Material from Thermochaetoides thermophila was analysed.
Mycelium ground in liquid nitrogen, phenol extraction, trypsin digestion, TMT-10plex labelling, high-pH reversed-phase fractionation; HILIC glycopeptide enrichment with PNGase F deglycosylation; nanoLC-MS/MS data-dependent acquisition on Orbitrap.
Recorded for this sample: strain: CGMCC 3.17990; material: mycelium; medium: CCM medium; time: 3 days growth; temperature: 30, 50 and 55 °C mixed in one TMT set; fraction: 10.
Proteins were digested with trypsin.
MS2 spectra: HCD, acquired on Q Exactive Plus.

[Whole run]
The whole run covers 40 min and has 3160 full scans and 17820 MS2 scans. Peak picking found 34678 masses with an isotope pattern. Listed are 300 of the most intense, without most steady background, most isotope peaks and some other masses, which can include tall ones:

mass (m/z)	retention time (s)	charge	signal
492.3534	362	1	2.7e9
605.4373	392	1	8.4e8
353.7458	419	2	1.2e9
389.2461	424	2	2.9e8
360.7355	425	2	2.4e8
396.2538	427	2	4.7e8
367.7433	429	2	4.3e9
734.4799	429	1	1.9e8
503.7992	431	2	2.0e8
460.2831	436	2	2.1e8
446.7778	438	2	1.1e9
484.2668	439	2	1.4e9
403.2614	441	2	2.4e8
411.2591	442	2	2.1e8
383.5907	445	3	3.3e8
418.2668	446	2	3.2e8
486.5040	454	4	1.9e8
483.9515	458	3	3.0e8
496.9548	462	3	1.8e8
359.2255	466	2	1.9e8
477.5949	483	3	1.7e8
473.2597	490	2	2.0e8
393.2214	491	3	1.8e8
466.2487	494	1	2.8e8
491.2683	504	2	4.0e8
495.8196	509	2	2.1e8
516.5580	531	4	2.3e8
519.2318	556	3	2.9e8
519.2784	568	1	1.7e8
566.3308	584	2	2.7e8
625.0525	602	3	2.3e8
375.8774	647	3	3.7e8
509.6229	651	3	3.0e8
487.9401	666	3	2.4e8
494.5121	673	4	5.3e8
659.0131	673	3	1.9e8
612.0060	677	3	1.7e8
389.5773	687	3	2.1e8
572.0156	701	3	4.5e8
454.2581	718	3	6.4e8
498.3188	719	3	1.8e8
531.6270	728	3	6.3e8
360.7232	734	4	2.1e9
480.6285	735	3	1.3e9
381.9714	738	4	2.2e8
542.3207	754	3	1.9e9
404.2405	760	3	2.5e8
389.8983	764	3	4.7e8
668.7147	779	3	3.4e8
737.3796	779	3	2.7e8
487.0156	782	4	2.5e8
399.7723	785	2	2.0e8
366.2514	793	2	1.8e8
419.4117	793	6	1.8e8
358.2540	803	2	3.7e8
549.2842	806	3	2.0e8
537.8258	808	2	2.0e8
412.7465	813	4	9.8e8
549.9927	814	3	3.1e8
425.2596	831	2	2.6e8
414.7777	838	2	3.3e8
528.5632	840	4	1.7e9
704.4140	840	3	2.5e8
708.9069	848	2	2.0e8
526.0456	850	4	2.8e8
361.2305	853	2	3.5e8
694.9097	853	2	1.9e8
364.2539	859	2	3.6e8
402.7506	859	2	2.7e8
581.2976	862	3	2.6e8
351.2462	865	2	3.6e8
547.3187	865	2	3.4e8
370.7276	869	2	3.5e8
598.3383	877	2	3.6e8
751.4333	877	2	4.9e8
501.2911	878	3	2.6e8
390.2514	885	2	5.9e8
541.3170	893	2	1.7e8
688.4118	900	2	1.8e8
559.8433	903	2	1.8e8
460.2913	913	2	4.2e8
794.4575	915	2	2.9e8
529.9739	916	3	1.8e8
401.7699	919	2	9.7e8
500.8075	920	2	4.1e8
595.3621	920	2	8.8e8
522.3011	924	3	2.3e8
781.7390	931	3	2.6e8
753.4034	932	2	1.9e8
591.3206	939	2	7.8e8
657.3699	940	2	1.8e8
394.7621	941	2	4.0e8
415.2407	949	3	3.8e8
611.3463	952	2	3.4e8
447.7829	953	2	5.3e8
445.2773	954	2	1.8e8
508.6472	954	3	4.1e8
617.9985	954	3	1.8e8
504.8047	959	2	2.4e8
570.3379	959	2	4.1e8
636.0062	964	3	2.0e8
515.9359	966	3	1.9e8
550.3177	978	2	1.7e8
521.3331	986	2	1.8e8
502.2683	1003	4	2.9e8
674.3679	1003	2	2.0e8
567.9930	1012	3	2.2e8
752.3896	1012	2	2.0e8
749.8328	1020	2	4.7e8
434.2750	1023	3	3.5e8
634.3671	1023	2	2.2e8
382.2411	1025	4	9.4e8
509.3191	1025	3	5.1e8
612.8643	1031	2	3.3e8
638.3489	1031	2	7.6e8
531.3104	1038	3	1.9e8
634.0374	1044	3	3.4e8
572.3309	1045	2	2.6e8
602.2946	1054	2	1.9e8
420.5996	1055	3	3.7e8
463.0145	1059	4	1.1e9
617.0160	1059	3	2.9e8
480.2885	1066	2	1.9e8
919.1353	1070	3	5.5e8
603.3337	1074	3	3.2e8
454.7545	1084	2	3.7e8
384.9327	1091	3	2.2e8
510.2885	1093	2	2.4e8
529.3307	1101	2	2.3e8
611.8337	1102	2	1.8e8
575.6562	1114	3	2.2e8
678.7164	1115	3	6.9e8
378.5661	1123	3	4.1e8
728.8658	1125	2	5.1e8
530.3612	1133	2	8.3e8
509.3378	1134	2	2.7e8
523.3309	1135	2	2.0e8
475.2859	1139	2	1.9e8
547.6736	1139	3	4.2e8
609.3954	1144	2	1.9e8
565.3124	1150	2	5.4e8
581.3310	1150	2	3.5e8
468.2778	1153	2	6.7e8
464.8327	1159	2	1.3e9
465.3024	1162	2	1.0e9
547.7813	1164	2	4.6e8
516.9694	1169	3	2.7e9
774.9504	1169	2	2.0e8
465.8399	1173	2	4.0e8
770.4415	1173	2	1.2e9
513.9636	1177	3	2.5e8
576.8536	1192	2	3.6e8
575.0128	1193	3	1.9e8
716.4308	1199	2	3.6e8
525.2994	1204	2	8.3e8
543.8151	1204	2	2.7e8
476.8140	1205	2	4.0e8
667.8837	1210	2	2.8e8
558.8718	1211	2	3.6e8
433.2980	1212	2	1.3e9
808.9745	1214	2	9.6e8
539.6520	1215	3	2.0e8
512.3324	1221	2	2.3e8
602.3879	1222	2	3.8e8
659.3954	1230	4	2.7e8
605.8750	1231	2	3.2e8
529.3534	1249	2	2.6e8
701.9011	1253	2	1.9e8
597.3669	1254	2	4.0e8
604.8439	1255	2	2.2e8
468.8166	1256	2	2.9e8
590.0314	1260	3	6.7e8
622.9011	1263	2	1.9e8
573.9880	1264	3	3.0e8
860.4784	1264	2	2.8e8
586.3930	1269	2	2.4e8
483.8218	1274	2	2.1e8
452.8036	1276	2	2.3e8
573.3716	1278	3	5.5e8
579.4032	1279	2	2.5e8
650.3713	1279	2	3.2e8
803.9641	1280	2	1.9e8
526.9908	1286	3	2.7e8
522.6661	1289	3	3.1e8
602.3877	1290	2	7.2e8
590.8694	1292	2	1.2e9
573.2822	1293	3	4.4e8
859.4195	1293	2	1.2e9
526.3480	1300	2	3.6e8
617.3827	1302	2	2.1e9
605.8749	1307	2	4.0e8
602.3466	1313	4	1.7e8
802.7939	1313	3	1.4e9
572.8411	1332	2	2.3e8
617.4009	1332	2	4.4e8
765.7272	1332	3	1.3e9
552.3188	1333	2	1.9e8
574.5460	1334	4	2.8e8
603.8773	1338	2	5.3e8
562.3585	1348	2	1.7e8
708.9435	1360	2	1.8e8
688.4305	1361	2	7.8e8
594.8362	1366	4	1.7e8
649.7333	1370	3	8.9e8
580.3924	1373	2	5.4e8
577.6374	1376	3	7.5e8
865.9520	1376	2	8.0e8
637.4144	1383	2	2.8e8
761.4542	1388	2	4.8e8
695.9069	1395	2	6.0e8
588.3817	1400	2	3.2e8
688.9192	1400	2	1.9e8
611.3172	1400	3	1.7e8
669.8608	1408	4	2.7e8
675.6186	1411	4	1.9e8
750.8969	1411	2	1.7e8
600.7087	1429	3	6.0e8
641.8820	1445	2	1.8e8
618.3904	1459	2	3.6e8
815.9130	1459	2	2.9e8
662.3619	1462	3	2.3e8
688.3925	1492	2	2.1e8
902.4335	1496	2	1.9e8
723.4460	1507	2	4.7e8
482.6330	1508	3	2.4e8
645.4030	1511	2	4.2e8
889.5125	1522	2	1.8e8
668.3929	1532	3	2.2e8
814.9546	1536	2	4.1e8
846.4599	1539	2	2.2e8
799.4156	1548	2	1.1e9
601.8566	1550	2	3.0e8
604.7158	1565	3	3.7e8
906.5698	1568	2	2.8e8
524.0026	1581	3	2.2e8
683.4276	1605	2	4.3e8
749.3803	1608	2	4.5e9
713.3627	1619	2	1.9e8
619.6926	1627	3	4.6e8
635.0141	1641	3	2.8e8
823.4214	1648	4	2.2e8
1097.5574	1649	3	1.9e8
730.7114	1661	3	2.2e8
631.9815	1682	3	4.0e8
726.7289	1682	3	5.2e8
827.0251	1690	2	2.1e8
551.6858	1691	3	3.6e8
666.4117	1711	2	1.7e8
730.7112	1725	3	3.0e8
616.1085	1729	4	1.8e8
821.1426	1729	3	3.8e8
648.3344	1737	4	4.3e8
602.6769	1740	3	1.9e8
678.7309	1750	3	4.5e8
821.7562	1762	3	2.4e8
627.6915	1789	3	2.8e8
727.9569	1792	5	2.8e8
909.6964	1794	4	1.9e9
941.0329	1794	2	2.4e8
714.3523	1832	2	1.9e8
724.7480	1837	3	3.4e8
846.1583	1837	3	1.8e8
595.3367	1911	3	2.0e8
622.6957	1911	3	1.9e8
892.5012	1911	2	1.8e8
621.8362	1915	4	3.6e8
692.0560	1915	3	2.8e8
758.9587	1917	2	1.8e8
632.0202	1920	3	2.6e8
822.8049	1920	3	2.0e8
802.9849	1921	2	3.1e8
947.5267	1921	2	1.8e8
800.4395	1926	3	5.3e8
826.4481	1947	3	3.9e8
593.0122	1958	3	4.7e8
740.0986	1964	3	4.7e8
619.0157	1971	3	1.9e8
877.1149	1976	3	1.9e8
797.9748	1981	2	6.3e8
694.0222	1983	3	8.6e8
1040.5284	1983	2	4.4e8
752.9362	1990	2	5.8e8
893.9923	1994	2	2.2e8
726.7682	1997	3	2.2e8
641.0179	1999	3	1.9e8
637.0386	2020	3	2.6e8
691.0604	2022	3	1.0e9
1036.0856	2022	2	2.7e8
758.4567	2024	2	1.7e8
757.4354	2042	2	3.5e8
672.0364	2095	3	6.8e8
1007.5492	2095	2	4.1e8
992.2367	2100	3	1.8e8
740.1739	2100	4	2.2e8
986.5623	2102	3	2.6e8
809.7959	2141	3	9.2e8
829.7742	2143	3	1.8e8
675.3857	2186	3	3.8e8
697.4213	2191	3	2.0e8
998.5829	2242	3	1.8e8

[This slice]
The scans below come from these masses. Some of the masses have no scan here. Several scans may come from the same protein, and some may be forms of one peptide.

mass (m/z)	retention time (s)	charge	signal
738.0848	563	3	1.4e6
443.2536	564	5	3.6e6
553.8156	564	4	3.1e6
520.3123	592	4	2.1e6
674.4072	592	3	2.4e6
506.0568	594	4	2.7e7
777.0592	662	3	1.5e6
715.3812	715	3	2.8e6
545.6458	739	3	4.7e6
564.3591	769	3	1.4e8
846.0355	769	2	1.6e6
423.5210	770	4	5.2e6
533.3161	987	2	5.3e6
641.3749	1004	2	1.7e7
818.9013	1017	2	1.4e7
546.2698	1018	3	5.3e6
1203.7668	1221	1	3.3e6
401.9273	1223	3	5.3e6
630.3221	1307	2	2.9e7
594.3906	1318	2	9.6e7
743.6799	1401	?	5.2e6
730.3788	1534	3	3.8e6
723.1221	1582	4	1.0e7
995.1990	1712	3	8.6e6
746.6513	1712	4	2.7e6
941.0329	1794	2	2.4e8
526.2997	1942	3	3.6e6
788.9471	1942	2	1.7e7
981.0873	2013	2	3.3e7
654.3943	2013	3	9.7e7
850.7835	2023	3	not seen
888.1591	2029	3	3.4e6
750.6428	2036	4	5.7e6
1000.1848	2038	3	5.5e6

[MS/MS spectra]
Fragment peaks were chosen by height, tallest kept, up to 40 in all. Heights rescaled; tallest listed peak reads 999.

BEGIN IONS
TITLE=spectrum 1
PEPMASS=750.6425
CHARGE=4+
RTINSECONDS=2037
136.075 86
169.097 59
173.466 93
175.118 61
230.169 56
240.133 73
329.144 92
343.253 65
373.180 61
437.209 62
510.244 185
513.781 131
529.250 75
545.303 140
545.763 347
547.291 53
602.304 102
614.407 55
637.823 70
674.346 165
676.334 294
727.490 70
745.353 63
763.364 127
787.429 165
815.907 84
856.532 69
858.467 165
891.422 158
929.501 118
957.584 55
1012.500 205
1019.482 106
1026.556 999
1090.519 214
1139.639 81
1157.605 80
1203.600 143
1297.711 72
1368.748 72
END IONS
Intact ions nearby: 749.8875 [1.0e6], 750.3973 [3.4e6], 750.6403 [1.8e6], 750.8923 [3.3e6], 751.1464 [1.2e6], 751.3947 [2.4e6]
Ranked matches:
#1 [TMT6plex]-TESESQQAIAEQVASALPAALEAEAVR selected as M+1 - almost certain
Assigned peaks:
| m/z | ion |
|---|---|
| 169.097 | internal-PA |
| 175.118 | y(1) |
| 230.169 | cleaved tag |
| 240.133 | internal-PAA |
| 329.144 | internal-AEQ |
| 513.781 | y(10)++ |
| 545.303 | y(5) |
| 547.291 | b(3) |
| 674.346 | y(6) |
| 676.334 | b(4) |
| 745.353 | b(5)-H2O |
| 763.364 | b(5) |
| 787.429 | y(7) |
| 858.467 | y(8) |
| 891.422 | b(6) |
| 929.501 | y(9) |
| 1019.482 | b(7) |
| 1026.556 | y(10) |
| 1090.519 | b(8) |
| 1139.639 | y(11) |
| 1203.600 | b(9) |
| 1297.711 | y(13) |
| 1368.748 | y(14) |

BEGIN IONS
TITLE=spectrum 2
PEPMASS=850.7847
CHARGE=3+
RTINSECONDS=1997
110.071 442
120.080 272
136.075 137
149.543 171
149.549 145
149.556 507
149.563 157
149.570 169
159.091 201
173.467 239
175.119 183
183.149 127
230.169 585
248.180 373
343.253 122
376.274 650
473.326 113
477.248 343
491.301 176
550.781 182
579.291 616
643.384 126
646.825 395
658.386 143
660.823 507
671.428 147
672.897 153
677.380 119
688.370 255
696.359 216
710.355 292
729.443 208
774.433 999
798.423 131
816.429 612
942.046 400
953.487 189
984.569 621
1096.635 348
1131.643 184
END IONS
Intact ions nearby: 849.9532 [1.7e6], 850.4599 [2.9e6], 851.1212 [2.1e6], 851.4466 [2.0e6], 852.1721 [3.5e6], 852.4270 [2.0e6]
Ranked matches:
#1 [TMT6plex]-ESLEQHFGYVFPLPWDK[TMT6plex] - almost certain
Assigned peaks:
| m/z | ion |
|---|---|
| 110.071 | immonium H |
| 120.080 | immonium F |
| 136.075 | immonium Y |
| 159.091 | immonium W |
| 230.169 | cleaved tag |
| 376.274 | y(1) |
| 477.248 | b(6)++ |
| 491.301 | y(2) |
| 550.781 | b(7)++ |
| 579.291 | b(8)++ |
| 660.823 | b(9)++ |
| 677.380 | y(3) |
| 688.370 | b(4) |
| 710.355 | b(10)++ |
| 774.433 | y(4) |
| 798.423 | b(5)-H2O |
| 816.429 | b(5) |
| 953.487 | b(6) |
| 984.569 | y(6) |
| 1131.643 | y(7) |

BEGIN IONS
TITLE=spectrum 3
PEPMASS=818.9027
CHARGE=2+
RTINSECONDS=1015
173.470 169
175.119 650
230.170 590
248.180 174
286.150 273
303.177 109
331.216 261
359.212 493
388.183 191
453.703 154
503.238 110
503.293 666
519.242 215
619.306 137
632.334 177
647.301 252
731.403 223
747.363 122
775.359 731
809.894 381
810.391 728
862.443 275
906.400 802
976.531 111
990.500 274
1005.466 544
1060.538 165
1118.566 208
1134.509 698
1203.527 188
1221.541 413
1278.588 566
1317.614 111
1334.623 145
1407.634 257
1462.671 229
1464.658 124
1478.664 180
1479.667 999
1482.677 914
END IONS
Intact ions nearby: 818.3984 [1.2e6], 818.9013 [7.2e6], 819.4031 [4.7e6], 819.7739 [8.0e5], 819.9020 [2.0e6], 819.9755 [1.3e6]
Ranked matches:
#1 [TMT6plex]-EC[Carbamidomethyl]QQMVESLQR - almost certain
Assigned peaks:
| m/z | ion |
|---|---|
| 175.119 | y(1) |
| 230.170 | cleaved tag |
| 286.150 | y(2)-NH3 |
| 303.177 | y(2) |
| 331.216 | a(1) |
| 359.212 | b(1) |
| 503.293 | y(4) |
| 519.242 | b(2) |
| 619.306 | a(3) |
| 632.334 | y(5) |
| 647.301 | b(3) |
| 731.403 | y(6) |
| 747.363 | a(4) |
| 775.359 | b(4) |
| 809.894 | p-H2O++ |
| 810.391 | p-NH3++ |
| 862.443 | y(7) |
| 906.400 | b(5) |
| 990.500 | y(8) |
| 1005.466 | b(6) |
| 1118.566 | y(9) |
| 1134.509 | b(7) |
| 1203.527 | b(8)-H2O |
| 1221.541 | b(8) |
| 1278.588 | y(10) |
| 1334.623 | b(9) |
| 1462.671 | b(10) |

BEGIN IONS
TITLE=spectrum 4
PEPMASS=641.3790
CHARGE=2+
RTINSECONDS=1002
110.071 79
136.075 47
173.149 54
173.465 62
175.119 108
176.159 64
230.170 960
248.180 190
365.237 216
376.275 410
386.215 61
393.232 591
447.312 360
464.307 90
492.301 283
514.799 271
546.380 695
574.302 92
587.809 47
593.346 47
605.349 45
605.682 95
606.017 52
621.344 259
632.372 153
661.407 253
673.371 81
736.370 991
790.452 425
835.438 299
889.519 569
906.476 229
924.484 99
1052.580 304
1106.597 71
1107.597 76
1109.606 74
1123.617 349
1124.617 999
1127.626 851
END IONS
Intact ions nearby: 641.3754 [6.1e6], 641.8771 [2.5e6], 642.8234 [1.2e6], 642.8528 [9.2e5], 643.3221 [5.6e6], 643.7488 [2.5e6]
Ranked matches:
#1 [TMT6plex]-YVEDVAK[TMT6plex] - highly likely
Assigned peaks:
| m/z | ion |
|---|---|
| 136.075 | immonium Y |
| 230.170 | cleaved tag |
| 365.237 | a(1) |
| 376.275 | y(1) |
| 393.232 | b(1) |
| 447.312 | y(2) |
| 464.307 | a(2) |
| 492.301 | b(2) |
| 546.380 | y(3) |
| 593.346 | a(3) |
| 621.344 | b(3) |
| 632.372 | p-H2O++ |
| 661.407 | y(4) |
| 736.370 | b(4) |
| 790.452 | y(5) |
| 835.438 | b(5) |
| 889.519 | y(6) |
| 906.476 | b(6) |

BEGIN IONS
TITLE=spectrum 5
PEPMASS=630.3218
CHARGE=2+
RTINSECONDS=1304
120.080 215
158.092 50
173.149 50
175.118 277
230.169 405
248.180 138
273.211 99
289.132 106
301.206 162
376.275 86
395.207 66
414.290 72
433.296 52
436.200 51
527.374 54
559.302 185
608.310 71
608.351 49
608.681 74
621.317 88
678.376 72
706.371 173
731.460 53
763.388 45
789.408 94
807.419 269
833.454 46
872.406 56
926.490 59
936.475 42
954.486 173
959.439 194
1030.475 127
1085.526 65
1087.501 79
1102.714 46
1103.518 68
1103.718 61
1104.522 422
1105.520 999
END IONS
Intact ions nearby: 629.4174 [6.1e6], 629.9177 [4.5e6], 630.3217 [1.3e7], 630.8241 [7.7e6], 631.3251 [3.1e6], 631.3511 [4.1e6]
Ranked matches:
#1 [TMT6plex]-ASGNFTFMR - almost certain
Assigned peaks:
| m/z | ion |
|---|---|
| 120.080 | immonium F |
| 158.092 | y(1)-NH3 |
| 175.118 | y(1) |
| 230.169 | cleaved tag |
| 273.211 | a(1) |
| 289.132 | y(2)-NH3 |
| 301.206 | b(1) |
| 436.200 | y(3)-NH3 |
| 559.302 | b(4) |
| 621.317 | p-H2O++ |
| 678.376 | a(5) |
| 706.371 | b(5) |
| 789.408 | b(6)-H2O |
| 807.419 | b(6) |
| 872.406 | y(7) |
| 926.490 | a(7) |
| 936.475 | b(7)-H2O |
| 954.486 | b(7) |
| 959.439 | y(8) |
| 1085.526 | b(8) |

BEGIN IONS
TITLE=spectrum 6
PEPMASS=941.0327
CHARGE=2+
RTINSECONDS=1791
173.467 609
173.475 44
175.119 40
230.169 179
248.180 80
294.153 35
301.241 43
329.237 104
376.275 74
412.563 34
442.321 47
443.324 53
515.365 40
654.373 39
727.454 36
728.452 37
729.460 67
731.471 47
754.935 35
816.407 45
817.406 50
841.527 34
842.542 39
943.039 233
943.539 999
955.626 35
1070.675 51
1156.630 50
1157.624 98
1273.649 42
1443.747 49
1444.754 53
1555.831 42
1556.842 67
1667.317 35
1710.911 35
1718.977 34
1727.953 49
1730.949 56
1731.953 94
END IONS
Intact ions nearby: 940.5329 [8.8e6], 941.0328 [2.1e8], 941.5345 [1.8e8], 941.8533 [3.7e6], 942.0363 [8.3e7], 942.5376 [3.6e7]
Ranked matches: no confident match

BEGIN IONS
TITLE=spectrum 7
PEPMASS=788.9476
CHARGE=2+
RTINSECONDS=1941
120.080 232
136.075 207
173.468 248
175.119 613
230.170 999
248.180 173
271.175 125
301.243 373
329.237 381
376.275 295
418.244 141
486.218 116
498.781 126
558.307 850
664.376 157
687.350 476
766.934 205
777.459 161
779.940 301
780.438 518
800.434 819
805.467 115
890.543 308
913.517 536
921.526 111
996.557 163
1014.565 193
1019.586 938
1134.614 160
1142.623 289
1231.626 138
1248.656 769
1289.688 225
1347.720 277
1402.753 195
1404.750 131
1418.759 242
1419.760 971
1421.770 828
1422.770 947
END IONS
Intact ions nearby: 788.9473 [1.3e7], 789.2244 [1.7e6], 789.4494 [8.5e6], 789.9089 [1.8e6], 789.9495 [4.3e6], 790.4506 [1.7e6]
Ranked matches:
#1 [TMT6plex]-VNDELLTQFIR - almost certain
Assigned peaks:
| m/z | ion |
|---|---|
| 120.080 | immonium F |
| 175.119 | y(1) |
| 230.170 | cleaved tag |
| 271.175 | y(2)-NH3 |
| 301.243 | a(1) |
| 329.237 | b(1) |
| 418.244 | y(3)-NH3 |
| 558.307 | b(3) |
| 664.376 | y(5) |
| 687.350 | b(4) |
| 777.459 | y(6) |
| 779.940 | p-H2O++ |
| 780.438 | p-NH3++ |
| 800.434 | b(5) |
| 890.543 | y(7) |
| 913.517 | b(6) |
| 996.557 | b(7)-H2O |
| 1014.565 | b(7) |
| 1019.586 | y(8) |
| 1134.614 | y(9) |
| 1142.623 | b(8) |
| 1231.626 | y(10)-NH3 |
| 1248.656 | y(10) |
| 1289.688 | b(9) |

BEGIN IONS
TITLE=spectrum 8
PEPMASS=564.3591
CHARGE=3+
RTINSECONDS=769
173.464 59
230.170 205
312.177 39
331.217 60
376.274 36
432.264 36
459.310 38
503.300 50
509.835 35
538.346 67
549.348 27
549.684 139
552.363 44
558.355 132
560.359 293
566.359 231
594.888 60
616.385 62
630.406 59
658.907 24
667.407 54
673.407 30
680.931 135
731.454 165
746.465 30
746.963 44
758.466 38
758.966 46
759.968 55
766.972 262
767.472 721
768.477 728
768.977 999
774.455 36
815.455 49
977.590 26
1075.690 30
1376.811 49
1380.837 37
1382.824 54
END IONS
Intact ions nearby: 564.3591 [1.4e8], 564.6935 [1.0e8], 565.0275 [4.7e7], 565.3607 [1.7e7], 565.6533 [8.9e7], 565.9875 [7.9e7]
Ranked matches:
#1 [TMT6plex]-TTALGTK[TMT6plex]PSK[TMT6plex] - almost certain
Assigned peaks:
| m/z | ion |
|---|---|
| 230.170 | cleaved tag |
| 331.217 | b(1) |
| 376.274 | y(1) |
| 432.264 | b(2) |
| 459.310 | y(4)++ |
| 503.300 | b(3) |
| 509.835 | y(5)++ |
| 538.346 | y(6)++ |
| 558.355 | p-H2O+++ |
| 560.359 | y(3) |
| 566.359 | b(7)++ |
| 594.888 | y(7)++ |
| 616.385 | b(4) |
| 630.406 | y(8)++ |
| 673.407 | b(5) |
| 680.931 | y(9)++ |
| 774.455 | b(6) |
| 1075.690 | y(6) |

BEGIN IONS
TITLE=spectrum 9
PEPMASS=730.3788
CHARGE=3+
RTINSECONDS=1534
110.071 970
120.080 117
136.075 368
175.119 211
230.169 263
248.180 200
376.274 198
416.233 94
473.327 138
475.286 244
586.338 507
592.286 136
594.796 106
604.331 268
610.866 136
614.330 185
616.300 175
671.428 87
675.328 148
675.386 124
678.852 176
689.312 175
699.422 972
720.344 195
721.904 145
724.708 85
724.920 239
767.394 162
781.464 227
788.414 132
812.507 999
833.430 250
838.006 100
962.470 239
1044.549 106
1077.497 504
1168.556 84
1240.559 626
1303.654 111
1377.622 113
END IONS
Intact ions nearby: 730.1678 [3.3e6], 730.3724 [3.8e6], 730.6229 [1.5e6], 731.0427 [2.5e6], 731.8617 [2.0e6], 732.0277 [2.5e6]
Ranked matches:
#1 [TMT6plex]-EVGALLHYDEIQC[Carbamidomethyl]GLSR - almost certain
Assigned peaks:
| m/z | ion |
|---|---|
| 110.071 | immonium H |
| 136.075 | immonium Y |
| 175.119 | y(1) |
| 230.169 | cleaved tag |
| 475.286 | b(7)++ |
| 586.338 | b(4) |
| 592.286 | y(5) |
| 614.330 | b(9)++ |
| 671.428 | a(5) |
| 678.852 | b(10)++ |
| 689.312 | y(11)++ |
| 699.422 | b(5) |
| 720.344 | y(6) |
| 724.708 | p-NH3+++ |
| 812.507 | b(6) |
| 833.430 | y(7) |
| 962.470 | y(8) |
| 1077.497 | y(9) |
| 1240.559 | y(10) |
| 1377.622 | y(11) |

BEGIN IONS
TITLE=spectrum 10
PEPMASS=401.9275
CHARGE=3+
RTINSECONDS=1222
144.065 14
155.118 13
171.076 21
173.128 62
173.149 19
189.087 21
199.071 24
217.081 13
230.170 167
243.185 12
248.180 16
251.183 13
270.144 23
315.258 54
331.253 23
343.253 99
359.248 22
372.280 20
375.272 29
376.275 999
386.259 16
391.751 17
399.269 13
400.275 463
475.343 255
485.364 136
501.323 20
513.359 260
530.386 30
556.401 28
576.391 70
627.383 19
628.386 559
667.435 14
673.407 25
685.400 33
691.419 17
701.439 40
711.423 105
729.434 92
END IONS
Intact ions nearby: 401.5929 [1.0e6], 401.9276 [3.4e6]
Ranked matches:
#1 [TMT6plex]-LGIDTVK[TMT6plex] - almost certain
Assigned peaks:
| m/z | ion |
|---|---|
| 189.087 | internal-DT-CO |
| 199.071 | internal-DT-H2O |
| 217.081 | internal-DT |
| 230.170 | cleaved tag |
| 315.258 | a(1) |
| 343.253 | b(1) |
| 359.248 | y(1)-NH3 |
| 372.280 | a(2) |
| 376.275 | y(1) |
| 400.275 | b(2) |
| 475.343 | y(2) |
| 485.364 | a(3) |
| 513.359 | b(3) |
| 576.391 | y(3) |
| 628.386 | b(4) |
| 673.407 | y(4)-H2O |
| 691.419 | y(4) |
| 701.439 | a(5) |
| 711.423 | b(5)-H2O |
| 729.434 | b(5) |

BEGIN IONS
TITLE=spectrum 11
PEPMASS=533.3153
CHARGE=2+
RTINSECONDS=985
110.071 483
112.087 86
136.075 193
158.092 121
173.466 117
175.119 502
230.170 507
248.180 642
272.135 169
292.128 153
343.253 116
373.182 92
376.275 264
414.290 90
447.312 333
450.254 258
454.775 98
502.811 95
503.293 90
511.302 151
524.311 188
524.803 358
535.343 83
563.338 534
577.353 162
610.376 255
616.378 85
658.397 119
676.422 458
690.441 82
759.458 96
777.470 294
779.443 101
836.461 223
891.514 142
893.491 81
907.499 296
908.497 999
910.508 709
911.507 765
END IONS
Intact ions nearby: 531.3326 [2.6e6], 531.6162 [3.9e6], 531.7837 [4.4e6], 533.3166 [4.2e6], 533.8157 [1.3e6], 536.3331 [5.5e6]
Ranked matches:
#1 [TMT6plex]-GYILTNR - almost certain
Assigned peaks:
| m/z | ion |
|---|---|
| 112.087 | immonium R-NH3 |
| 136.075 | immonium Y |
| 158.092 | y(1)-NH3 |
| 175.119 | y(1) |
| 230.170 | cleaved tag |
| 272.135 | y(2)-NH3 |
| 373.182 | y(3)-NH3 |
| 450.254 | b(2) |
| 503.293 | y(4) |
| 524.311 | p-H2O++ |
| 524.803 | p-NH3++ |
| 535.343 | a(3) |
| 563.338 | b(3) |
| 616.378 | y(5) |
| 676.422 | b(4) |
| 759.458 | b(5)-H2O |
| 777.470 | b(5) |
| 779.443 | y(6) |
| 891.514 | b(6) |

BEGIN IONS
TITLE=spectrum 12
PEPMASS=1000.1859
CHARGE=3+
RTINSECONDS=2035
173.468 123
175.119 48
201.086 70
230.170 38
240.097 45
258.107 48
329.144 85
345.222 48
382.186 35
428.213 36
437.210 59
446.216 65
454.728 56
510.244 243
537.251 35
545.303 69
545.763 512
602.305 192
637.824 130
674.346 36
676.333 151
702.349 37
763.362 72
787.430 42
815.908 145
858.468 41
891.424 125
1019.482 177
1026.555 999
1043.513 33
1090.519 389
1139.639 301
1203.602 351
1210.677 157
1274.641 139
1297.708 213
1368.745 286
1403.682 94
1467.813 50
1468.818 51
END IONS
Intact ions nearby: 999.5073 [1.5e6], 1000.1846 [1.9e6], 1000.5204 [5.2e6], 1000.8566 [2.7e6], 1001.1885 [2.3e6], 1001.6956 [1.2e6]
Ranked matches:
#1 [TMT6plex]-TESESQQAIAEQVASALPAALEAEAVR - almost certain
Assigned peaks:
| m/z | ion |
|---|---|
| 175.119 | y(1) |
| 201.086 | internal-AE |
| 230.170 | cleaved tag |
| 240.097 | internal-EQ-H2O |
| 258.107 | internal-EQ |
| 329.144 | internal-AEQ |
| 345.222 | y(3) |
| 428.213 | internal-AEQV |
| 545.303 | y(5) |
| 674.346 | y(6) |
| 676.333 | b(4) |
| 763.362 | b(5) |
| 787.430 | y(7) |
| 858.468 | y(8) |
| 891.424 | b(6) |
| 1019.482 | b(7) |
| 1026.555 | y(10) |
| 1090.519 | b(8) |
| 1139.639 | y(11) |
| 1203.602 | b(9) |
| 1210.677 | y(12) |
| 1274.641 | b(10) |
| 1297.708 | y(13) |
| 1368.745 | y(14) |
| 1403.682 | b(11) |
| 1467.813 | y(15) |
| 1468.818 | y(15) M+1 |

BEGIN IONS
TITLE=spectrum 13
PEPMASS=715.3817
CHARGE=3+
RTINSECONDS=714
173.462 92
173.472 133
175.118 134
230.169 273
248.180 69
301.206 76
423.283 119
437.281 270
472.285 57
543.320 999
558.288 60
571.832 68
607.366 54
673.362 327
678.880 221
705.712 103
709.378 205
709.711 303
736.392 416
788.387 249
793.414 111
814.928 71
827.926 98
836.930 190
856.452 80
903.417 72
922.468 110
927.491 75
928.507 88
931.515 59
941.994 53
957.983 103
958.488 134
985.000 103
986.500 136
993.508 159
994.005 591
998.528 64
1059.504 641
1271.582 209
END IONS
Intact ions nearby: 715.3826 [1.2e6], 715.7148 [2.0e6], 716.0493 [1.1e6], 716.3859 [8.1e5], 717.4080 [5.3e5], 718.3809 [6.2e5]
Ranked matches:
#1 [TMT6plex]-ASQK[TMT6plex]PN[Deamidated]GVDDNSPISR - almost certain
Assigned peaks:
| m/z | ion |
|---|---|
| 175.118 | y(1) |
| 230.169 | cleaved tag |
| 301.206 | b(1) |
| 437.281 | b(4)++ |
| 472.285 | y(4) |
| 543.320 | b(6)++ |
| 571.832 | b(7)++ |
| 673.362 | y(6) |
| 678.880 | b(9)++ |
| 709.378 | p-H2O+++ |
| 709.711 | p-NH3+++ |
| 736.392 | b(10)++ |
| 788.387 | y(7) |
| 793.414 | b(11)++ |
| 814.928 | y(13)++ |
| 827.926 | b(12)-H2O++ |
| 836.930 | b(12)++ |
| 903.417 | y(8) |
| 922.468 | y(15)++ |
| 941.994 | b(14)++ |
| 1059.504 | y(10) |
| 1271.582 | y(12) |

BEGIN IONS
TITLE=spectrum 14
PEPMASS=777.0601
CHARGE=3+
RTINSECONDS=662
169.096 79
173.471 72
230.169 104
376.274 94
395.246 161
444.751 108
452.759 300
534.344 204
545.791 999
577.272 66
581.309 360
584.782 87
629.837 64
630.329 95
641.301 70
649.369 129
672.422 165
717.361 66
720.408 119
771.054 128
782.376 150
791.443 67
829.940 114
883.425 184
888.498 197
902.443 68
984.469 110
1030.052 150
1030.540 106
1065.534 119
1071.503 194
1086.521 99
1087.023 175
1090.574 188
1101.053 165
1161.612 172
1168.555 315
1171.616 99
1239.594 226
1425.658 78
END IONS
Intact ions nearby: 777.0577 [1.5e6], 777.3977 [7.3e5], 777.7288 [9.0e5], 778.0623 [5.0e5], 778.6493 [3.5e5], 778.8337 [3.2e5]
Ranked matches:
#1 [TMT6plex]-K[TMT6plex]SDDADAPSTTGSTFQSR - highly likely
Assigned peaks:
| m/z | ion |
|---|---|
| 169.096 | internal-AP |
| 230.169 | cleaved tag |
| 395.246 | b(3)++ |
| 452.759 | b(4)++ |
| 545.791 | b(6)++ |
| 581.309 | b(7)++ |
| 584.782 | y(11)++ |
| 629.837 | b(8)++ |
| 771.054 | p-H2O+++ |
| 782.376 | y(7) |
| 883.425 | y(8) |
| 984.469 | y(9) |
| 1071.503 | y(10) |
| 1090.574 | b(6) |
| 1161.612 | b(7) |
| 1168.555 | y(11) |
| 1239.594 | y(12) |
| 1425.658 | y(14) |

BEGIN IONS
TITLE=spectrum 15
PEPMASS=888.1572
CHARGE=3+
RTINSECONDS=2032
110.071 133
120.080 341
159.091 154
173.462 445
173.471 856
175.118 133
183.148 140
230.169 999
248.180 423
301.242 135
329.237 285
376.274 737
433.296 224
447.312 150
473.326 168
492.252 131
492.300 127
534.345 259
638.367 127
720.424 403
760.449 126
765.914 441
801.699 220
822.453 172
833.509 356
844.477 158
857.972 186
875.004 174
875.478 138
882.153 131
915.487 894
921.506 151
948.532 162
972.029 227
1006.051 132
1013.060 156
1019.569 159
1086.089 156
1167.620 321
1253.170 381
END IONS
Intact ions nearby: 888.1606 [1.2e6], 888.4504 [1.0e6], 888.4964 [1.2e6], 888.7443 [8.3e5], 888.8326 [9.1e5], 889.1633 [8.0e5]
Ranked matches:
#1 [TMT6plex]-VYFFEK[TMT6plex]EELADIWTGK[TMT6plex] - almost certain
Assigned peaks:
| m/z | ion |
|---|---|
| 120.080 | immonium F |
| 159.091 | immonium W |
| 230.169 | cleaved tag |
| 301.242 | a(1) |
| 329.237 | b(1) |
| 376.274 | y(1) |
| 433.296 | y(2) |
| 492.300 | b(2) |
| 534.345 | y(3) |
| 720.424 | y(4) |
| 765.914 | b(8)++ |
| 822.453 | b(9)++ |
| 833.509 | y(5) |
| 857.972 | b(10)++ |
| 882.153 | p-H2O+++ |
| 915.487 | b(5) |
| 948.532 | y(6) |
| 972.029 | b(12)++ |
| 1019.569 | y(7) |
| 1086.089 | y(14)++ |
| 1167.620 | y(15)++ |

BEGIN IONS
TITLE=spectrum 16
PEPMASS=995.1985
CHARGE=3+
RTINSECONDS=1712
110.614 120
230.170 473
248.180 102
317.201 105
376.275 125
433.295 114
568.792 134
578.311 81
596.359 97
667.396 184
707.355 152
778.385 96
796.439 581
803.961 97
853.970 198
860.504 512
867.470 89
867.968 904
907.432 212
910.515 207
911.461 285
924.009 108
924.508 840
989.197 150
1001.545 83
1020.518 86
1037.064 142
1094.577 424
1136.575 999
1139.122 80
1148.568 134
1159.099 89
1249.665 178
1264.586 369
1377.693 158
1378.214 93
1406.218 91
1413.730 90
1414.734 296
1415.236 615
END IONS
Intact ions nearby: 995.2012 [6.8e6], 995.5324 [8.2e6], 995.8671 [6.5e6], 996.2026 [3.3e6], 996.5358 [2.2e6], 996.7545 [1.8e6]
Ranked matches:
#1 [TMT6plex]-SFNEAELEDLK[TMT6plex]LPGAN[Deamidated]EAYGK[TMT6plex] - almost certain
Assigned peaks:
| m/z | ion |
|---|---|
| 230.170 | cleaved tag |
| 317.201 | b(1) |
| 376.275 | y(1) |
| 433.295 | y(2) |
| 568.792 | y(9)++ |
| 578.311 | b(3) |
| 596.359 | y(3) |
| 667.396 | y(4) |
| 707.355 | b(4) |
| 778.385 | b(5) |
| 796.439 | y(5) |
| 803.961 | y(11)++ |
| 860.504 | y(12)++ |
| 867.968 | b(11)++ |
| 907.432 | b(6) |
| 911.461 | y(6) |
| 924.508 | b(12)++ |
| 989.197 | p-H2O+++ |
| 1001.545 | b(14)++ |
| 1020.518 | b(7) |
| 1037.064 | b(15)++ |
| 1094.577 | b(16)++ |
| 1136.575 | y(9) |
| 1139.122 | y(17)++ |
| 1159.099 | b(17)++ |
| 1249.665 | y(10) |
| 1264.586 | b(9) |

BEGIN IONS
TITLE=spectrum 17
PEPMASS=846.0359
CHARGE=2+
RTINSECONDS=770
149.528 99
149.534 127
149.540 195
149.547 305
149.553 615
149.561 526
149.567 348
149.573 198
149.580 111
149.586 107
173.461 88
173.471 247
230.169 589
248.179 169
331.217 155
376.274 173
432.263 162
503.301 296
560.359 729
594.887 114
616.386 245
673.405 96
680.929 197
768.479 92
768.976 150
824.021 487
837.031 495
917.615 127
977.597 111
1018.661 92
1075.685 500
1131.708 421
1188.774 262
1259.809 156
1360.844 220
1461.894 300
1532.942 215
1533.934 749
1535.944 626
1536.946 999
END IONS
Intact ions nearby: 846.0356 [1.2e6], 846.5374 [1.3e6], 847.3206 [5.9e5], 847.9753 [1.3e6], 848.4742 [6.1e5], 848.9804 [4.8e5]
Same neutral mass as scan 8, at another charge and at about the same time. The peaks in common include that scan's b(3), b(4), b(5), y(1), y(3), y(6), y(7)++ and y(9)++.
Ranked matches:
#1 [TMT6plex]-TTALGTK[TMT6plex]PSK[TMT6plex] - almost certain
Assigned peaks:
| m/z | ion |
|---|---|
| 230.169 | cleaved tag |
| 331.217 | b(1) |
| 376.274 | y(1) |
| 432.263 | b(2) |
| 503.301 | b(3) |
| 560.359 | y(3) |
| 594.887 | y(7)++ |
| 616.386 | b(4) |
| 673.405 | b(5) |
| 680.929 | y(9)++ |
| 837.031 | p-H2O++ |
| 917.615 | y(4) |
| 1018.661 | y(5) |
| 1075.685 | y(6) |
| 1131.708 | b(7) |
| 1188.774 | y(7) |
| 1259.809 | y(8) |
| 1360.844 | y(9) |

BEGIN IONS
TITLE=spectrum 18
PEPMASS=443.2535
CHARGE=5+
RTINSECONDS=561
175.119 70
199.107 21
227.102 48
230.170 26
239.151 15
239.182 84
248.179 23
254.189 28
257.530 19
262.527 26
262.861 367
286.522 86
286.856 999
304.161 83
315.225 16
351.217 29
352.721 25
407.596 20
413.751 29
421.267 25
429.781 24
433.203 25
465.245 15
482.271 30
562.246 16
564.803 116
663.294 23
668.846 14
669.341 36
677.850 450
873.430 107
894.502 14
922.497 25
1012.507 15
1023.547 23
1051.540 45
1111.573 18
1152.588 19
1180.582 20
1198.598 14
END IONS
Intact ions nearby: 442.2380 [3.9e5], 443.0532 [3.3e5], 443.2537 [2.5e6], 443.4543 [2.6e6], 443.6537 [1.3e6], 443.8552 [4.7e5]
Ranked matches:
#1 [TMT6plex]-RK[TMT6plex]DPEVRPLTEEER - almost certain
Assigned peaks:
| m/z | ion |
|---|---|
| 175.119 | y(1) |
| 199.107 | internal-PE-CO |
| 227.102 | internal-PE |
| 230.170 | cleaved tag |
| 286.856 | b(3)+++ |
| 304.161 | y(2) |
| 421.267 | b(3)-NH3++ |
| 429.781 | b(3)++ |
| 433.203 | y(3) |
| 482.271 | internal-PEVR |
| 562.246 | y(4) |
| 564.803 | y(9)++ |
| 663.294 | y(5) |
| 668.846 | y(11)-H2O++ |
| 669.341 | y(11)-NH3++ |
| 677.850 | y(11)++ |
| 873.430 | y(7) |
| 1012.507 | y(8)-NH3 |
| 1111.573 | y(9)-NH3 |

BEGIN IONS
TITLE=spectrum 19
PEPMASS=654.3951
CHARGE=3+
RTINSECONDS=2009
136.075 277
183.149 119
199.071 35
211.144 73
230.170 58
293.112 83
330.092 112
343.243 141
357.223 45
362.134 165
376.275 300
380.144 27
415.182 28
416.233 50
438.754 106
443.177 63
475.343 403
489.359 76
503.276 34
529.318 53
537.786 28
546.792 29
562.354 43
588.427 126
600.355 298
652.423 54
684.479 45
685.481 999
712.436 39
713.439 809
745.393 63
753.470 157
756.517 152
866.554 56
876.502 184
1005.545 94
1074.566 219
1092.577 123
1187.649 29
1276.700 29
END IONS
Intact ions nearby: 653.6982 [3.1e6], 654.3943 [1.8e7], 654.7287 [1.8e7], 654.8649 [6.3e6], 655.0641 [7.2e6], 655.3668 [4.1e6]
Ranked matches:
#1 [TMT6plex]-ADIALYESLAPIVK[TMT6plex] - almost certain
Assigned peaks:
| m/z | ion |
|---|---|
| 136.075 | immonium Y |
| 183.149 | internal-PI-CO |
| 211.144 | internal-PI |
| 230.170 | cleaved tag |
| 293.112 | internal-YE |
| 343.243 | y(4)++ |
| 362.134 | internal-YES-H2O |
| 376.275 | y(1) |
| 380.144 | internal-YES |
| 416.233 | b(2) |
| 475.343 | y(2) |
| 529.318 | b(3) |
| 588.427 | y(3) |
| 600.355 | b(4) |
| 685.481 | y(4) |
| 713.439 | b(5) |
| 756.517 | y(5) |
| 876.502 | b(6) |
| 1005.545 | b(7) |
| 1074.566 | b(8)-H2O |
| 1092.577 | b(8) |
| 1187.649 | b(9)-H2O |
| 1276.700 | b(10) |

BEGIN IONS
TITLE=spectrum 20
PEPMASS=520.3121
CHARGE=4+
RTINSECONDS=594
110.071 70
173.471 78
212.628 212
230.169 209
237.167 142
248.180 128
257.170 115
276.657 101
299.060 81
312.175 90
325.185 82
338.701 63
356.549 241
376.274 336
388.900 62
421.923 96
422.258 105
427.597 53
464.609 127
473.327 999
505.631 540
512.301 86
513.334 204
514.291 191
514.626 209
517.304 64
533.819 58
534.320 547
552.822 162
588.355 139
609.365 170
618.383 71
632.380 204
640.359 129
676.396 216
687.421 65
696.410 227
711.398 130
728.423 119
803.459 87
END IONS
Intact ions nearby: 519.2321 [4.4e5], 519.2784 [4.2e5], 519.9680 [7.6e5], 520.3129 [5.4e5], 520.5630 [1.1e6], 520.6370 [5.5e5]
Ranked matches:
#1 [TMT6plex]-H[Carbamidomethyl]QASK[TMT6plex]PVQVDPK[TMT6plex] - highly likely
Assigned peaks:
| m/z | ion |
|---|---|
| 110.071 | immonium H |
| 212.628 | b(1)++ |
| 230.169 | cleaved tag |
| 237.167 | y(2)++ |
| 276.657 | b(2)++ |
| 312.175 | b(3)++ |
| 325.185 | internal-PVQ |
| 356.549 | b(5)+++ |
| 376.274 | y(1) |
| 388.900 | b(6)+++ |
| 421.923 | b(7)+++ |
| 422.258 | b(7)+++ M+1 |
| 464.609 | b(8)+++ |
| 473.327 | y(2) |
| 534.320 | b(5)++ |
| 588.355 | y(3) |
| 632.380 | b(7)++ |
| 687.421 | y(4) |
| 696.410 | b(8)++ |
| 803.459 | b(10)++ |

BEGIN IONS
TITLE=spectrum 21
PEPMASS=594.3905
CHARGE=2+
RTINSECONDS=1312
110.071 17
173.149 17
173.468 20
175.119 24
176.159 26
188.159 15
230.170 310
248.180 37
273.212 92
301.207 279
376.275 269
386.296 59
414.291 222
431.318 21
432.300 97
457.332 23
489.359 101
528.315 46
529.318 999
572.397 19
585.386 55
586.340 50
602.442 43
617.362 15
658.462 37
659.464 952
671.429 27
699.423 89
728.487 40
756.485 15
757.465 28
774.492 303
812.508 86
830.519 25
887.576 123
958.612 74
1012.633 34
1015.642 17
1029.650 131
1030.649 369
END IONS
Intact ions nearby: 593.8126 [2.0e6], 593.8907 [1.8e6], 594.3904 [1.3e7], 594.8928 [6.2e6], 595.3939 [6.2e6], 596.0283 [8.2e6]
Ranked matches:
#1 [TMT6plex]-ALN[Deamidated]GLIK[TMT6plex] - almost certain
Assigned peaks:
| m/z | ion |
|---|---|
| 230.170 | cleaved tag |
| 273.212 | a(1) |
| 301.207 | b(1) |
| 376.275 | y(1) |
| 386.296 | a(2) |
| 414.291 | b(2) |
| 489.359 | y(2) |
| 529.318 | b(3) |
| 585.386 | p-H2O++ |
| 586.340 | b(4) |
| 602.442 | y(3) |
| 659.464 | y(4) |
| 671.429 | a(5) |
| 699.423 | b(5) |
| 757.465 | y(5)-NH3 |
| 774.492 | y(5) |
| 812.508 | b(6) |
| 887.576 | y(6) |

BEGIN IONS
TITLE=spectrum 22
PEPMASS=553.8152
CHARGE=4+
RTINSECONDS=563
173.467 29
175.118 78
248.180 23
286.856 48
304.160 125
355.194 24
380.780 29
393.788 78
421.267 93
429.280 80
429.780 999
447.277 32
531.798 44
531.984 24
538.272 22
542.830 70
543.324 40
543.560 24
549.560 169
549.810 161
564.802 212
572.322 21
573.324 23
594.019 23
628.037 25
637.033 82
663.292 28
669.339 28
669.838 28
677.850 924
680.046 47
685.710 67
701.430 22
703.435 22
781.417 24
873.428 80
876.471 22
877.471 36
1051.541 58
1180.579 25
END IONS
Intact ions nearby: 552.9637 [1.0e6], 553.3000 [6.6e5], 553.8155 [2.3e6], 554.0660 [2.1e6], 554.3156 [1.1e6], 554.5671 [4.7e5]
Same neutral mass as scan 18, at another charge and at about the same time. The peaks in common include scan 18's b(3)++, b(3)+++, y(1), y(2), y(5), y(7), y(9)++ and y(11)++.
Ranked matches:
#1 [TMT6plex]-RK[TMT6plex]DPEVRPLTEEER - almost certain
Assigned peaks:
| m/z | ion |
|---|---|
| 175.118 | y(1) |
| 286.856 | b(3)+++ |
| 304.160 | y(2) |
| 421.267 | b(3)-NH3++ |
| 429.780 | b(3)++ |
| 447.277 | b(7)+++ |
| 542.830 | b(5)++ |
| 549.560 | p-NH3++++ |
| 549.810 | p-NH3++++ M+1 |
| 564.802 | y(9)++ |
| 594.019 | b(11)+++ |
| 637.033 | b(12)+++ |
| 663.292 | y(5) |
| 669.339 | y(11)-NH3++ |
| 669.838 | y(11)-NH3++ M+1 |
| 677.850 | y(11)++ |
| 680.046 | b(13)+++ |
| 873.428 | y(7) |
Further peaks fit a co-eluting peptide: [TMT6plex]-NVEHAPQIPEHR, charge 3, m/z 552.63; its peaks: y(4) 538.272, b(3) 572.322, y(7) 876.471, b(6) 877.471

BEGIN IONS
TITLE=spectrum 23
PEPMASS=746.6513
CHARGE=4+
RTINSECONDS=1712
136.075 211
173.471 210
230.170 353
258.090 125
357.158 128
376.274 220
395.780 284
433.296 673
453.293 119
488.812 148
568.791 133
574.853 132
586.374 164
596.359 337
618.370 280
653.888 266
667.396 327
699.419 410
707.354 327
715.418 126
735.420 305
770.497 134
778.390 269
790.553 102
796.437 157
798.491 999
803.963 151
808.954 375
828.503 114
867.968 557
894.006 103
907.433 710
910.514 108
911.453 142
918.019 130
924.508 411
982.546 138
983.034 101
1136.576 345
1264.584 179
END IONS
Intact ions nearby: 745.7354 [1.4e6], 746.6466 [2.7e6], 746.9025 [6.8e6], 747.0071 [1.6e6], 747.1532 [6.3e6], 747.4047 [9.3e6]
The same neutral mass as scan 16, at another charge and at about the same time. The peaks in common include scan 16's y(1), y(2), y(3), y(4), y(5), y(9), y(9)++ and y(11)++.
Ranked matches:
#1 [TMT6plex]-SFNEAELEDLK[TMT6plex]LPGAN[Deamidated]EAYGK[TMT6plex] - almost certain
Assigned peaks:
| m/z | ion |
|---|---|
| 136.075 | immonium Y |
| 230.170 | cleaved tag |
| 376.274 | y(1) |
| 433.296 | y(2) |
| 568.791 | y(9)++ |
| 586.374 | internal-DLK[TMT6plex] |
| 596.359 | y(3) |
| 667.396 | y(4) |
| 707.354 | b(4) |
| 715.418 | internal-EDLK[TMT6plex] |
| 778.390 | b(5) |
| 796.437 | y(5) |
| 803.963 | y(11)++ |
| 867.968 | b(11)++ |
| 907.433 | b(6) |
| 918.019 | y(13)++ |
| 924.508 | b(12)++ |
| 982.546 | y(14)++ |
| 1136.576 | y(9) |
| 1264.584 | b(9) |

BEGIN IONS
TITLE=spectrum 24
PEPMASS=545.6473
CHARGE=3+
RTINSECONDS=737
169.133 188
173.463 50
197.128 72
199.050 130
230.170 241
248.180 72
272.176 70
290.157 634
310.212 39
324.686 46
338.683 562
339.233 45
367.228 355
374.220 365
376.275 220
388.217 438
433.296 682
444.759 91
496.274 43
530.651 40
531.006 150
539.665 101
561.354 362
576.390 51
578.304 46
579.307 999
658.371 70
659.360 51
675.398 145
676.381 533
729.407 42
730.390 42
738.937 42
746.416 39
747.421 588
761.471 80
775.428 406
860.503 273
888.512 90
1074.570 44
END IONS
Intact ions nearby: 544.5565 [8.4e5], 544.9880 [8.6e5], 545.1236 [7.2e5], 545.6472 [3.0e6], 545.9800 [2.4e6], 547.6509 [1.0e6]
Ranked matches:
#1 [TMT6plex]-HPDPVLADQGK[TMT6plex] - almost certain
Assigned peaks:
| m/z | ion |
|---|---|
| 169.133 | internal-PV-CO |
| 197.128 | internal-PV |
| 230.170 | cleaved tag |
| 290.157 | b(3)++ |
| 310.212 | internal-PVL |
| 338.683 | b(4)++ |
| 339.233 | a(1) |
| 367.228 | b(1) |
| 376.275 | y(1) |
| 388.217 | b(5)++ |
| 433.296 | y(2) |
| 444.759 | b(6)++ |
| 496.274 | internal-PVLAD |
| 561.354 | y(3) |
| 579.307 | b(3) |
| 658.371 | y(4)-H2O |
| 659.360 | y(4)-NH3 |
| 676.381 | y(4) |
| 729.407 | y(5)-H2O |
| 730.390 | y(5)-NH3 |
| 747.421 | y(5) |
| 775.428 | b(5) |
| 860.503 | y(6) |
| 888.512 | b(6) |
| 1074.570 | b(8) |

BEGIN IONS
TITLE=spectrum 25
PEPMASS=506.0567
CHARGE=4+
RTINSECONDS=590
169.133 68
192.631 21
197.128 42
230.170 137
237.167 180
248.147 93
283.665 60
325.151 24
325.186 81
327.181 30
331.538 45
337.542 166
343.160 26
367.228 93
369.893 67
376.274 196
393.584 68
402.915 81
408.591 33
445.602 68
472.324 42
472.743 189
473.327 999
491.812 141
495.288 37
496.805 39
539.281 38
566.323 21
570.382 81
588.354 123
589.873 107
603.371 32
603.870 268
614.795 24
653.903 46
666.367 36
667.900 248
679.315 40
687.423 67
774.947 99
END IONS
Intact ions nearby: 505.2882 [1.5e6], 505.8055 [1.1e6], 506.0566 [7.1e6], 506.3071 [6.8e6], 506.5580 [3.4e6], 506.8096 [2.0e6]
Relative to scan 20, the neutral mass is about 57.02 Da lighter. Recurring here: that scan's y(1), y(2), y(2)++, y(3) and y(4). Shifted by that mass, divided by the ion's charge: that scan's b(2)++ to 248.147, b(3)++ to 283.665, b(5)+++ to 337.542, b(6)+++ to 369.893, b(7)++ to 603.870.
Ranked matches:
#1 [TMT6plex]-HQASK[TMT6plex]PVQVDPK[TMT6plex] - almost certain
Assigned peaks:
| m/z | ion |
|---|---|
| 169.133 | internal-PV-CO |
| 197.128 | internal-PV |
| 230.170 | cleaved tag |
| 237.167 | y(2)++ |
| 248.147 | b(2)++ |
| 283.665 | b(3)++ |
| 325.186 | internal-PVQ |
| 327.181 | b(4)++ |
| 337.542 | b(5)+++ |
| 343.160 | internal-QVD |
| 367.228 | b(1) |
| 369.893 | b(6)+++ |
| 376.274 | y(1) |
| 402.915 | b(7)+++ |
| 445.602 | b(8)+++ |
| 473.327 | y(2) |
| 495.288 | b(2) |
| 496.805 | b(5)-H2O++ |
| 539.281 | internal-PVQVD |
| 566.323 | b(3) |
| 588.354 | y(3) |
| 603.870 | b(7)++ |
| 667.900 | b(8)++ |
| 687.423 | y(4) |
| 774.947 | b(10)++ |

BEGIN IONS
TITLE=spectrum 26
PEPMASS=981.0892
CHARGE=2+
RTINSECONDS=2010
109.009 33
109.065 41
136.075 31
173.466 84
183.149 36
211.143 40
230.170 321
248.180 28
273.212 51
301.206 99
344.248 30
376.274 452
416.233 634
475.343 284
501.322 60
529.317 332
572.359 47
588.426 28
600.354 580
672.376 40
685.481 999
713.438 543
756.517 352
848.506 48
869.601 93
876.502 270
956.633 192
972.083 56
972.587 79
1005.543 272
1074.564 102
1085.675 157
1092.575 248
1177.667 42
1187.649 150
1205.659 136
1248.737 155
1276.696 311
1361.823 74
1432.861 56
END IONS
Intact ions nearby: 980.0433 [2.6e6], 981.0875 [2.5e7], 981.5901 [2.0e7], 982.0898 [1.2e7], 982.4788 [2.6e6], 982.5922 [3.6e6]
Same neutral mass as scan 19, at another charge and at about the same time. The peaks in common include that scan's b(7), b(8), b(10), y(1), y(2), y(3), y(4) and y(5).
Ranked matches:
#1 [TMT6plex]-ADIALYESLAPIVK[TMT6plex] - almost certain
Assigned peaks:
| m/z | ion |
|---|---|
| 136.075 | immonium Y |
| 183.149 | internal-PI-CO |
| 211.143 | internal-PI |
| 230.170 | cleaved tag |
| 273.212 | a(1) |
| 301.206 | b(1) |
| 376.274 | y(1) |
| 416.233 | b(2) |
| 475.343 | y(2) |
| 501.322 | a(3) |
| 529.317 | b(3) |
| 572.359 | a(4) |
| 588.426 | y(3) |
| 600.354 | b(4) |
| 685.481 | y(4) |
| 713.438 | b(5) |
| 756.517 | y(5) |
| 848.506 | a(6) |
| 869.601 | y(6) |
| 876.502 | b(6) |
| 956.633 | y(7) |
| 972.083 | p-H2O++ |
| 972.587 | p-H2O++ M+1 |
| 1005.543 | b(7) |
| 1074.564 | b(8)-H2O |
| 1085.675 | y(8) |
| 1092.575 | b(8) |
| 1177.667 | a(9) |
| 1187.649 | b(9)-H2O |
| 1205.659 | b(9) |
| 1248.737 | y(9) |
| 1276.696 | b(10) |
| 1361.823 | y(10) |
| 1432.861 | y(11) |

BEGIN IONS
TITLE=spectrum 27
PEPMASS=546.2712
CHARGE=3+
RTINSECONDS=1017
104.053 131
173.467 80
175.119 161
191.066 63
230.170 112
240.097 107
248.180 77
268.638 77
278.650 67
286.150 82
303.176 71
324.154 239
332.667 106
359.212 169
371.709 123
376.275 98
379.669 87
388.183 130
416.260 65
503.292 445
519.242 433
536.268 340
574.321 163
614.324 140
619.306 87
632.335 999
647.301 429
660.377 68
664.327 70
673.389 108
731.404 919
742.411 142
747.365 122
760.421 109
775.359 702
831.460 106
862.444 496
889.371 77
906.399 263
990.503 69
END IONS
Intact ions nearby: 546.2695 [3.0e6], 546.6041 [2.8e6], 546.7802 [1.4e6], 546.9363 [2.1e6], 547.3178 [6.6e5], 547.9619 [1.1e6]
Same neutral mass as scan 3, at another charge and at about the same time. Recurring here: scan 3's b(5), y(1), y(2), y(4), y(5), y(6), y(7) and y(8).
Ranked matches:
#1 [TMT6plex]-EC[Carbamidomethyl]QQMVESLQR - almost certain
Assigned peaks:
| m/z | ion |
|---|---|
| 104.053 | immonium M |
| 175.119 | y(1) |
| 230.170 | cleaved tag |
| 286.150 | y(2)-NH3 |
| 303.176 | y(2) |
| 359.212 | b(1) |
| 416.260 | y(3) |
| 503.292 | y(4) |
| 519.242 | b(2) |
| 614.324 | y(5)-H2O |
| 619.306 | a(3) |
| 632.335 | y(5) |
| 647.301 | b(3) |
| 731.404 | y(6) |
| 747.365 | a(4) |
| 775.359 | b(4) |
| 862.444 | y(7) |
| 889.371 | b(5)-NH3 |
| 906.399 | b(5) |
| 990.503 | y(8) |

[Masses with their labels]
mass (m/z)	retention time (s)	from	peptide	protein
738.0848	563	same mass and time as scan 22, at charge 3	[TMT6plex]-RK[TMT6plex]DPEVRPLTEEER	Uncharacterized protein (G0RZG3)
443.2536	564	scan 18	[TMT6plex]-RK[TMT6plex]DPEVRPLTEEER	Uncharacterized protein (G0RZG3)
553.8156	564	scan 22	[TMT6plex]-RK[TMT6plex]DPEVRPLTEEER	Uncharacterized protein (G0RZG3)
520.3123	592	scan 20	[TMT6plex]-H[Carbamidomethyl]QASK[TMT6plex]PVQVDPK[TMT6plex]	Vacuolar protein sorting-associated protein 1 (G0SFF0)
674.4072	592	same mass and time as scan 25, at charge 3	[TMT6plex]-HQASK[TMT6plex]PVQVDPK[TMT6plex]	Vacuolar protein sorting-associated protein 1 (G0SFF0)
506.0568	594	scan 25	[TMT6plex]-HQASK[TMT6plex]PVQVDPK[TMT6plex]	Vacuolar protein sorting-associated protein 1 (G0SFF0)
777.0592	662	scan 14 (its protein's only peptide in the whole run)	[TMT6plex]-K[TMT6plex]SDDADAPSTTGSTFQSR	Transcription initiation factor TFIID subunit 2 (G0SGN9) (rests on one peptide)
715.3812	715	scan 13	[TMT6plex]-ASQK[TMT6plex]PN[Deamidated]GVDDNSPISR	Putative GATA zinc finger protein (G0S3V6)
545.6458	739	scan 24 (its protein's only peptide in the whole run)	[TMT6plex]-HPDPVLADQGK[TMT6plex]	TRM5 (rests on one peptide)
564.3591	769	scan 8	[TMT6plex]-TTALGTK[TMT6plex]PSK[TMT6plex]	Putative tRNA-binding protein (G0S6Y9)
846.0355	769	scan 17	[TMT6plex]-TTALGTK[TMT6plex]PSK[TMT6plex]	Putative tRNA-binding protein (G0S6Y9)
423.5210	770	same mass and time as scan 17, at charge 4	[TMT6plex]-TTALGTK[TMT6plex]PSK[TMT6plex]	Putative tRNA-binding protein (G0S6Y9)
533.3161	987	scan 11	[TMT6plex]-GYILTNR	Pro-apoptotic serine protease NMA111 (G0S3Y1)
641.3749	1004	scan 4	[TMT6plex]-YVEDVAK[TMT6plex]	Uncharacterized protein (G0RZG3)
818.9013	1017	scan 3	[TMT6plex]-EC[Carbamidomethyl]QQMVESLQR	Vacuolar protein sorting-associated protein 1 (G0SFF0)
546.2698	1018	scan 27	[TMT6plex]-EC[Carbamidomethyl]QQMVESLQR	Vacuolar protein sorting-associated protein 1 (G0SFF0)
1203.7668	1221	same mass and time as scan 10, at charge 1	[TMT6plex]-LGIDTVK[TMT6plex]	Carboxypeptidase (G0S6J5)
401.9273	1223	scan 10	[TMT6plex]-LGIDTVK[TMT6plex]	Carboxypeptidase (G0S6J5)
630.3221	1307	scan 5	[TMT6plex]-ASGNFTFMR	Carboxypeptidase (G0S6J5)
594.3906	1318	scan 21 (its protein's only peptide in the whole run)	[TMT6plex]-ALN[Deamidated]GLIK[TMT6plex]	Glutathione S-transferase-like protein (G0S0T9) (rests on one peptide)
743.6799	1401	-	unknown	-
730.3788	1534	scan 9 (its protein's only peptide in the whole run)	[TMT6plex]-EVGALLHYDEIQC[Carbamidomethyl]GLSR	acetylornithine transaminase (G0S227) (rests on one peptide)
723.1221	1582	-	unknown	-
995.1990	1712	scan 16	[TMT6plex]-SFNEAELEDLK[TMT6plex]LPGAN[Deamidated]EAYGK[TMT6plex]	Carboxypeptidase (G0S6J5)
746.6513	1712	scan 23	[TMT6plex]-SFNEAELEDLK[TMT6plex]LPGAN[Deamidated]EAYGK[TMT6plex]	Carboxypeptidase (G0S6J5)
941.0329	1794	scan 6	unknown	-
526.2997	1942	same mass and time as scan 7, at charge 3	[TMT6plex]-VNDELLTQFIR	Pro-apoptotic serine protease NMA111 (G0S3Y1)
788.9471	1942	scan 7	[TMT6plex]-VNDELLTQFIR	Pro-apoptotic serine protease NMA111 (G0S3Y1)
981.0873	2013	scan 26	[TMT6plex]-ADIALYESLAPIVK[TMT6plex]	Putative tRNA-binding protein (G0S6Y9)
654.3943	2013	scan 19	[TMT6plex]-ADIALYESLAPIVK[TMT6plex]	Putative tRNA-binding protein (G0S6Y9)
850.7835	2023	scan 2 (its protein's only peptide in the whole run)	[TMT6plex]-ESLEQHFGYVFPLPWDK[TMT6plex]	Cns1/TTC4 wheel domain-containing protein (G0S8N2) (rests on one peptide)
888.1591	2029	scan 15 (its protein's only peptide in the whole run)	[TMT6plex]-VYFFEK[TMT6plex]EELADIWTGK[TMT6plex]	tRNA N(3)-methylcytidine methyltransferase (G0SGL3) (rests on one peptide)
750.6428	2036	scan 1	[TMT6plex]-TESESQQAIAEQVASALPAALEAEAVR selected as M+1	Putative GATA zinc finger protein (G0S3V6)
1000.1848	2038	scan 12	[TMT6plex]-TESESQQAIAEQVASALPAALEAEAVR	Putative GATA zinc finger protein (G0S3V6)

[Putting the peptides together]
- Scans 1, 12 and 13: 2 peptides of Putative GATA zinc finger protein (CTHT_0039030, G0S3V6, Chaetomium thermophilum). These scans cover residues 191-217 and 451-466 of its 651 residues.
- Scans 3, 20, 25 and 27: 2 peptides of Vacuolar protein sorting-associated protein 1 (CTHT_0061810, G0SFF0, Chaetomium thermophilum). These scans cover residues 540-551 and 679-689 of its 698 residues.
- Scans 4, 18 and 22: 2 peptides of Uncharacterized protein (CTHT_0002860, G0RZG3, Chaetomium thermophilum). These scans cover residues 194-200 and 255-268 of its 283 residues.
- Scans 5, 10, 16 and 23: 3 peptides of Carboxypeptidase (CTHT_0026440, G0S6J5, Chaetomium thermophilum). These scans cover residues 144-150, 492-512 and 515-523 of its 554 residues.
- Scans 7 and 11: 2 peptides of Pro-apoptotic serine protease NMA111 (CTHT_0039280, G0S3Y1, Chaetomium thermophilum). These scans cover residues 120-126 and 353-363 of its 1033 residues.
- Scans 8, 17, 19 and 26: 2 peptides of Putative tRNA-binding protein (CTHT_0035530, G0S6Y9, Chaetomium thermophilum). These scans cover residues 47-70 of its 406 residues.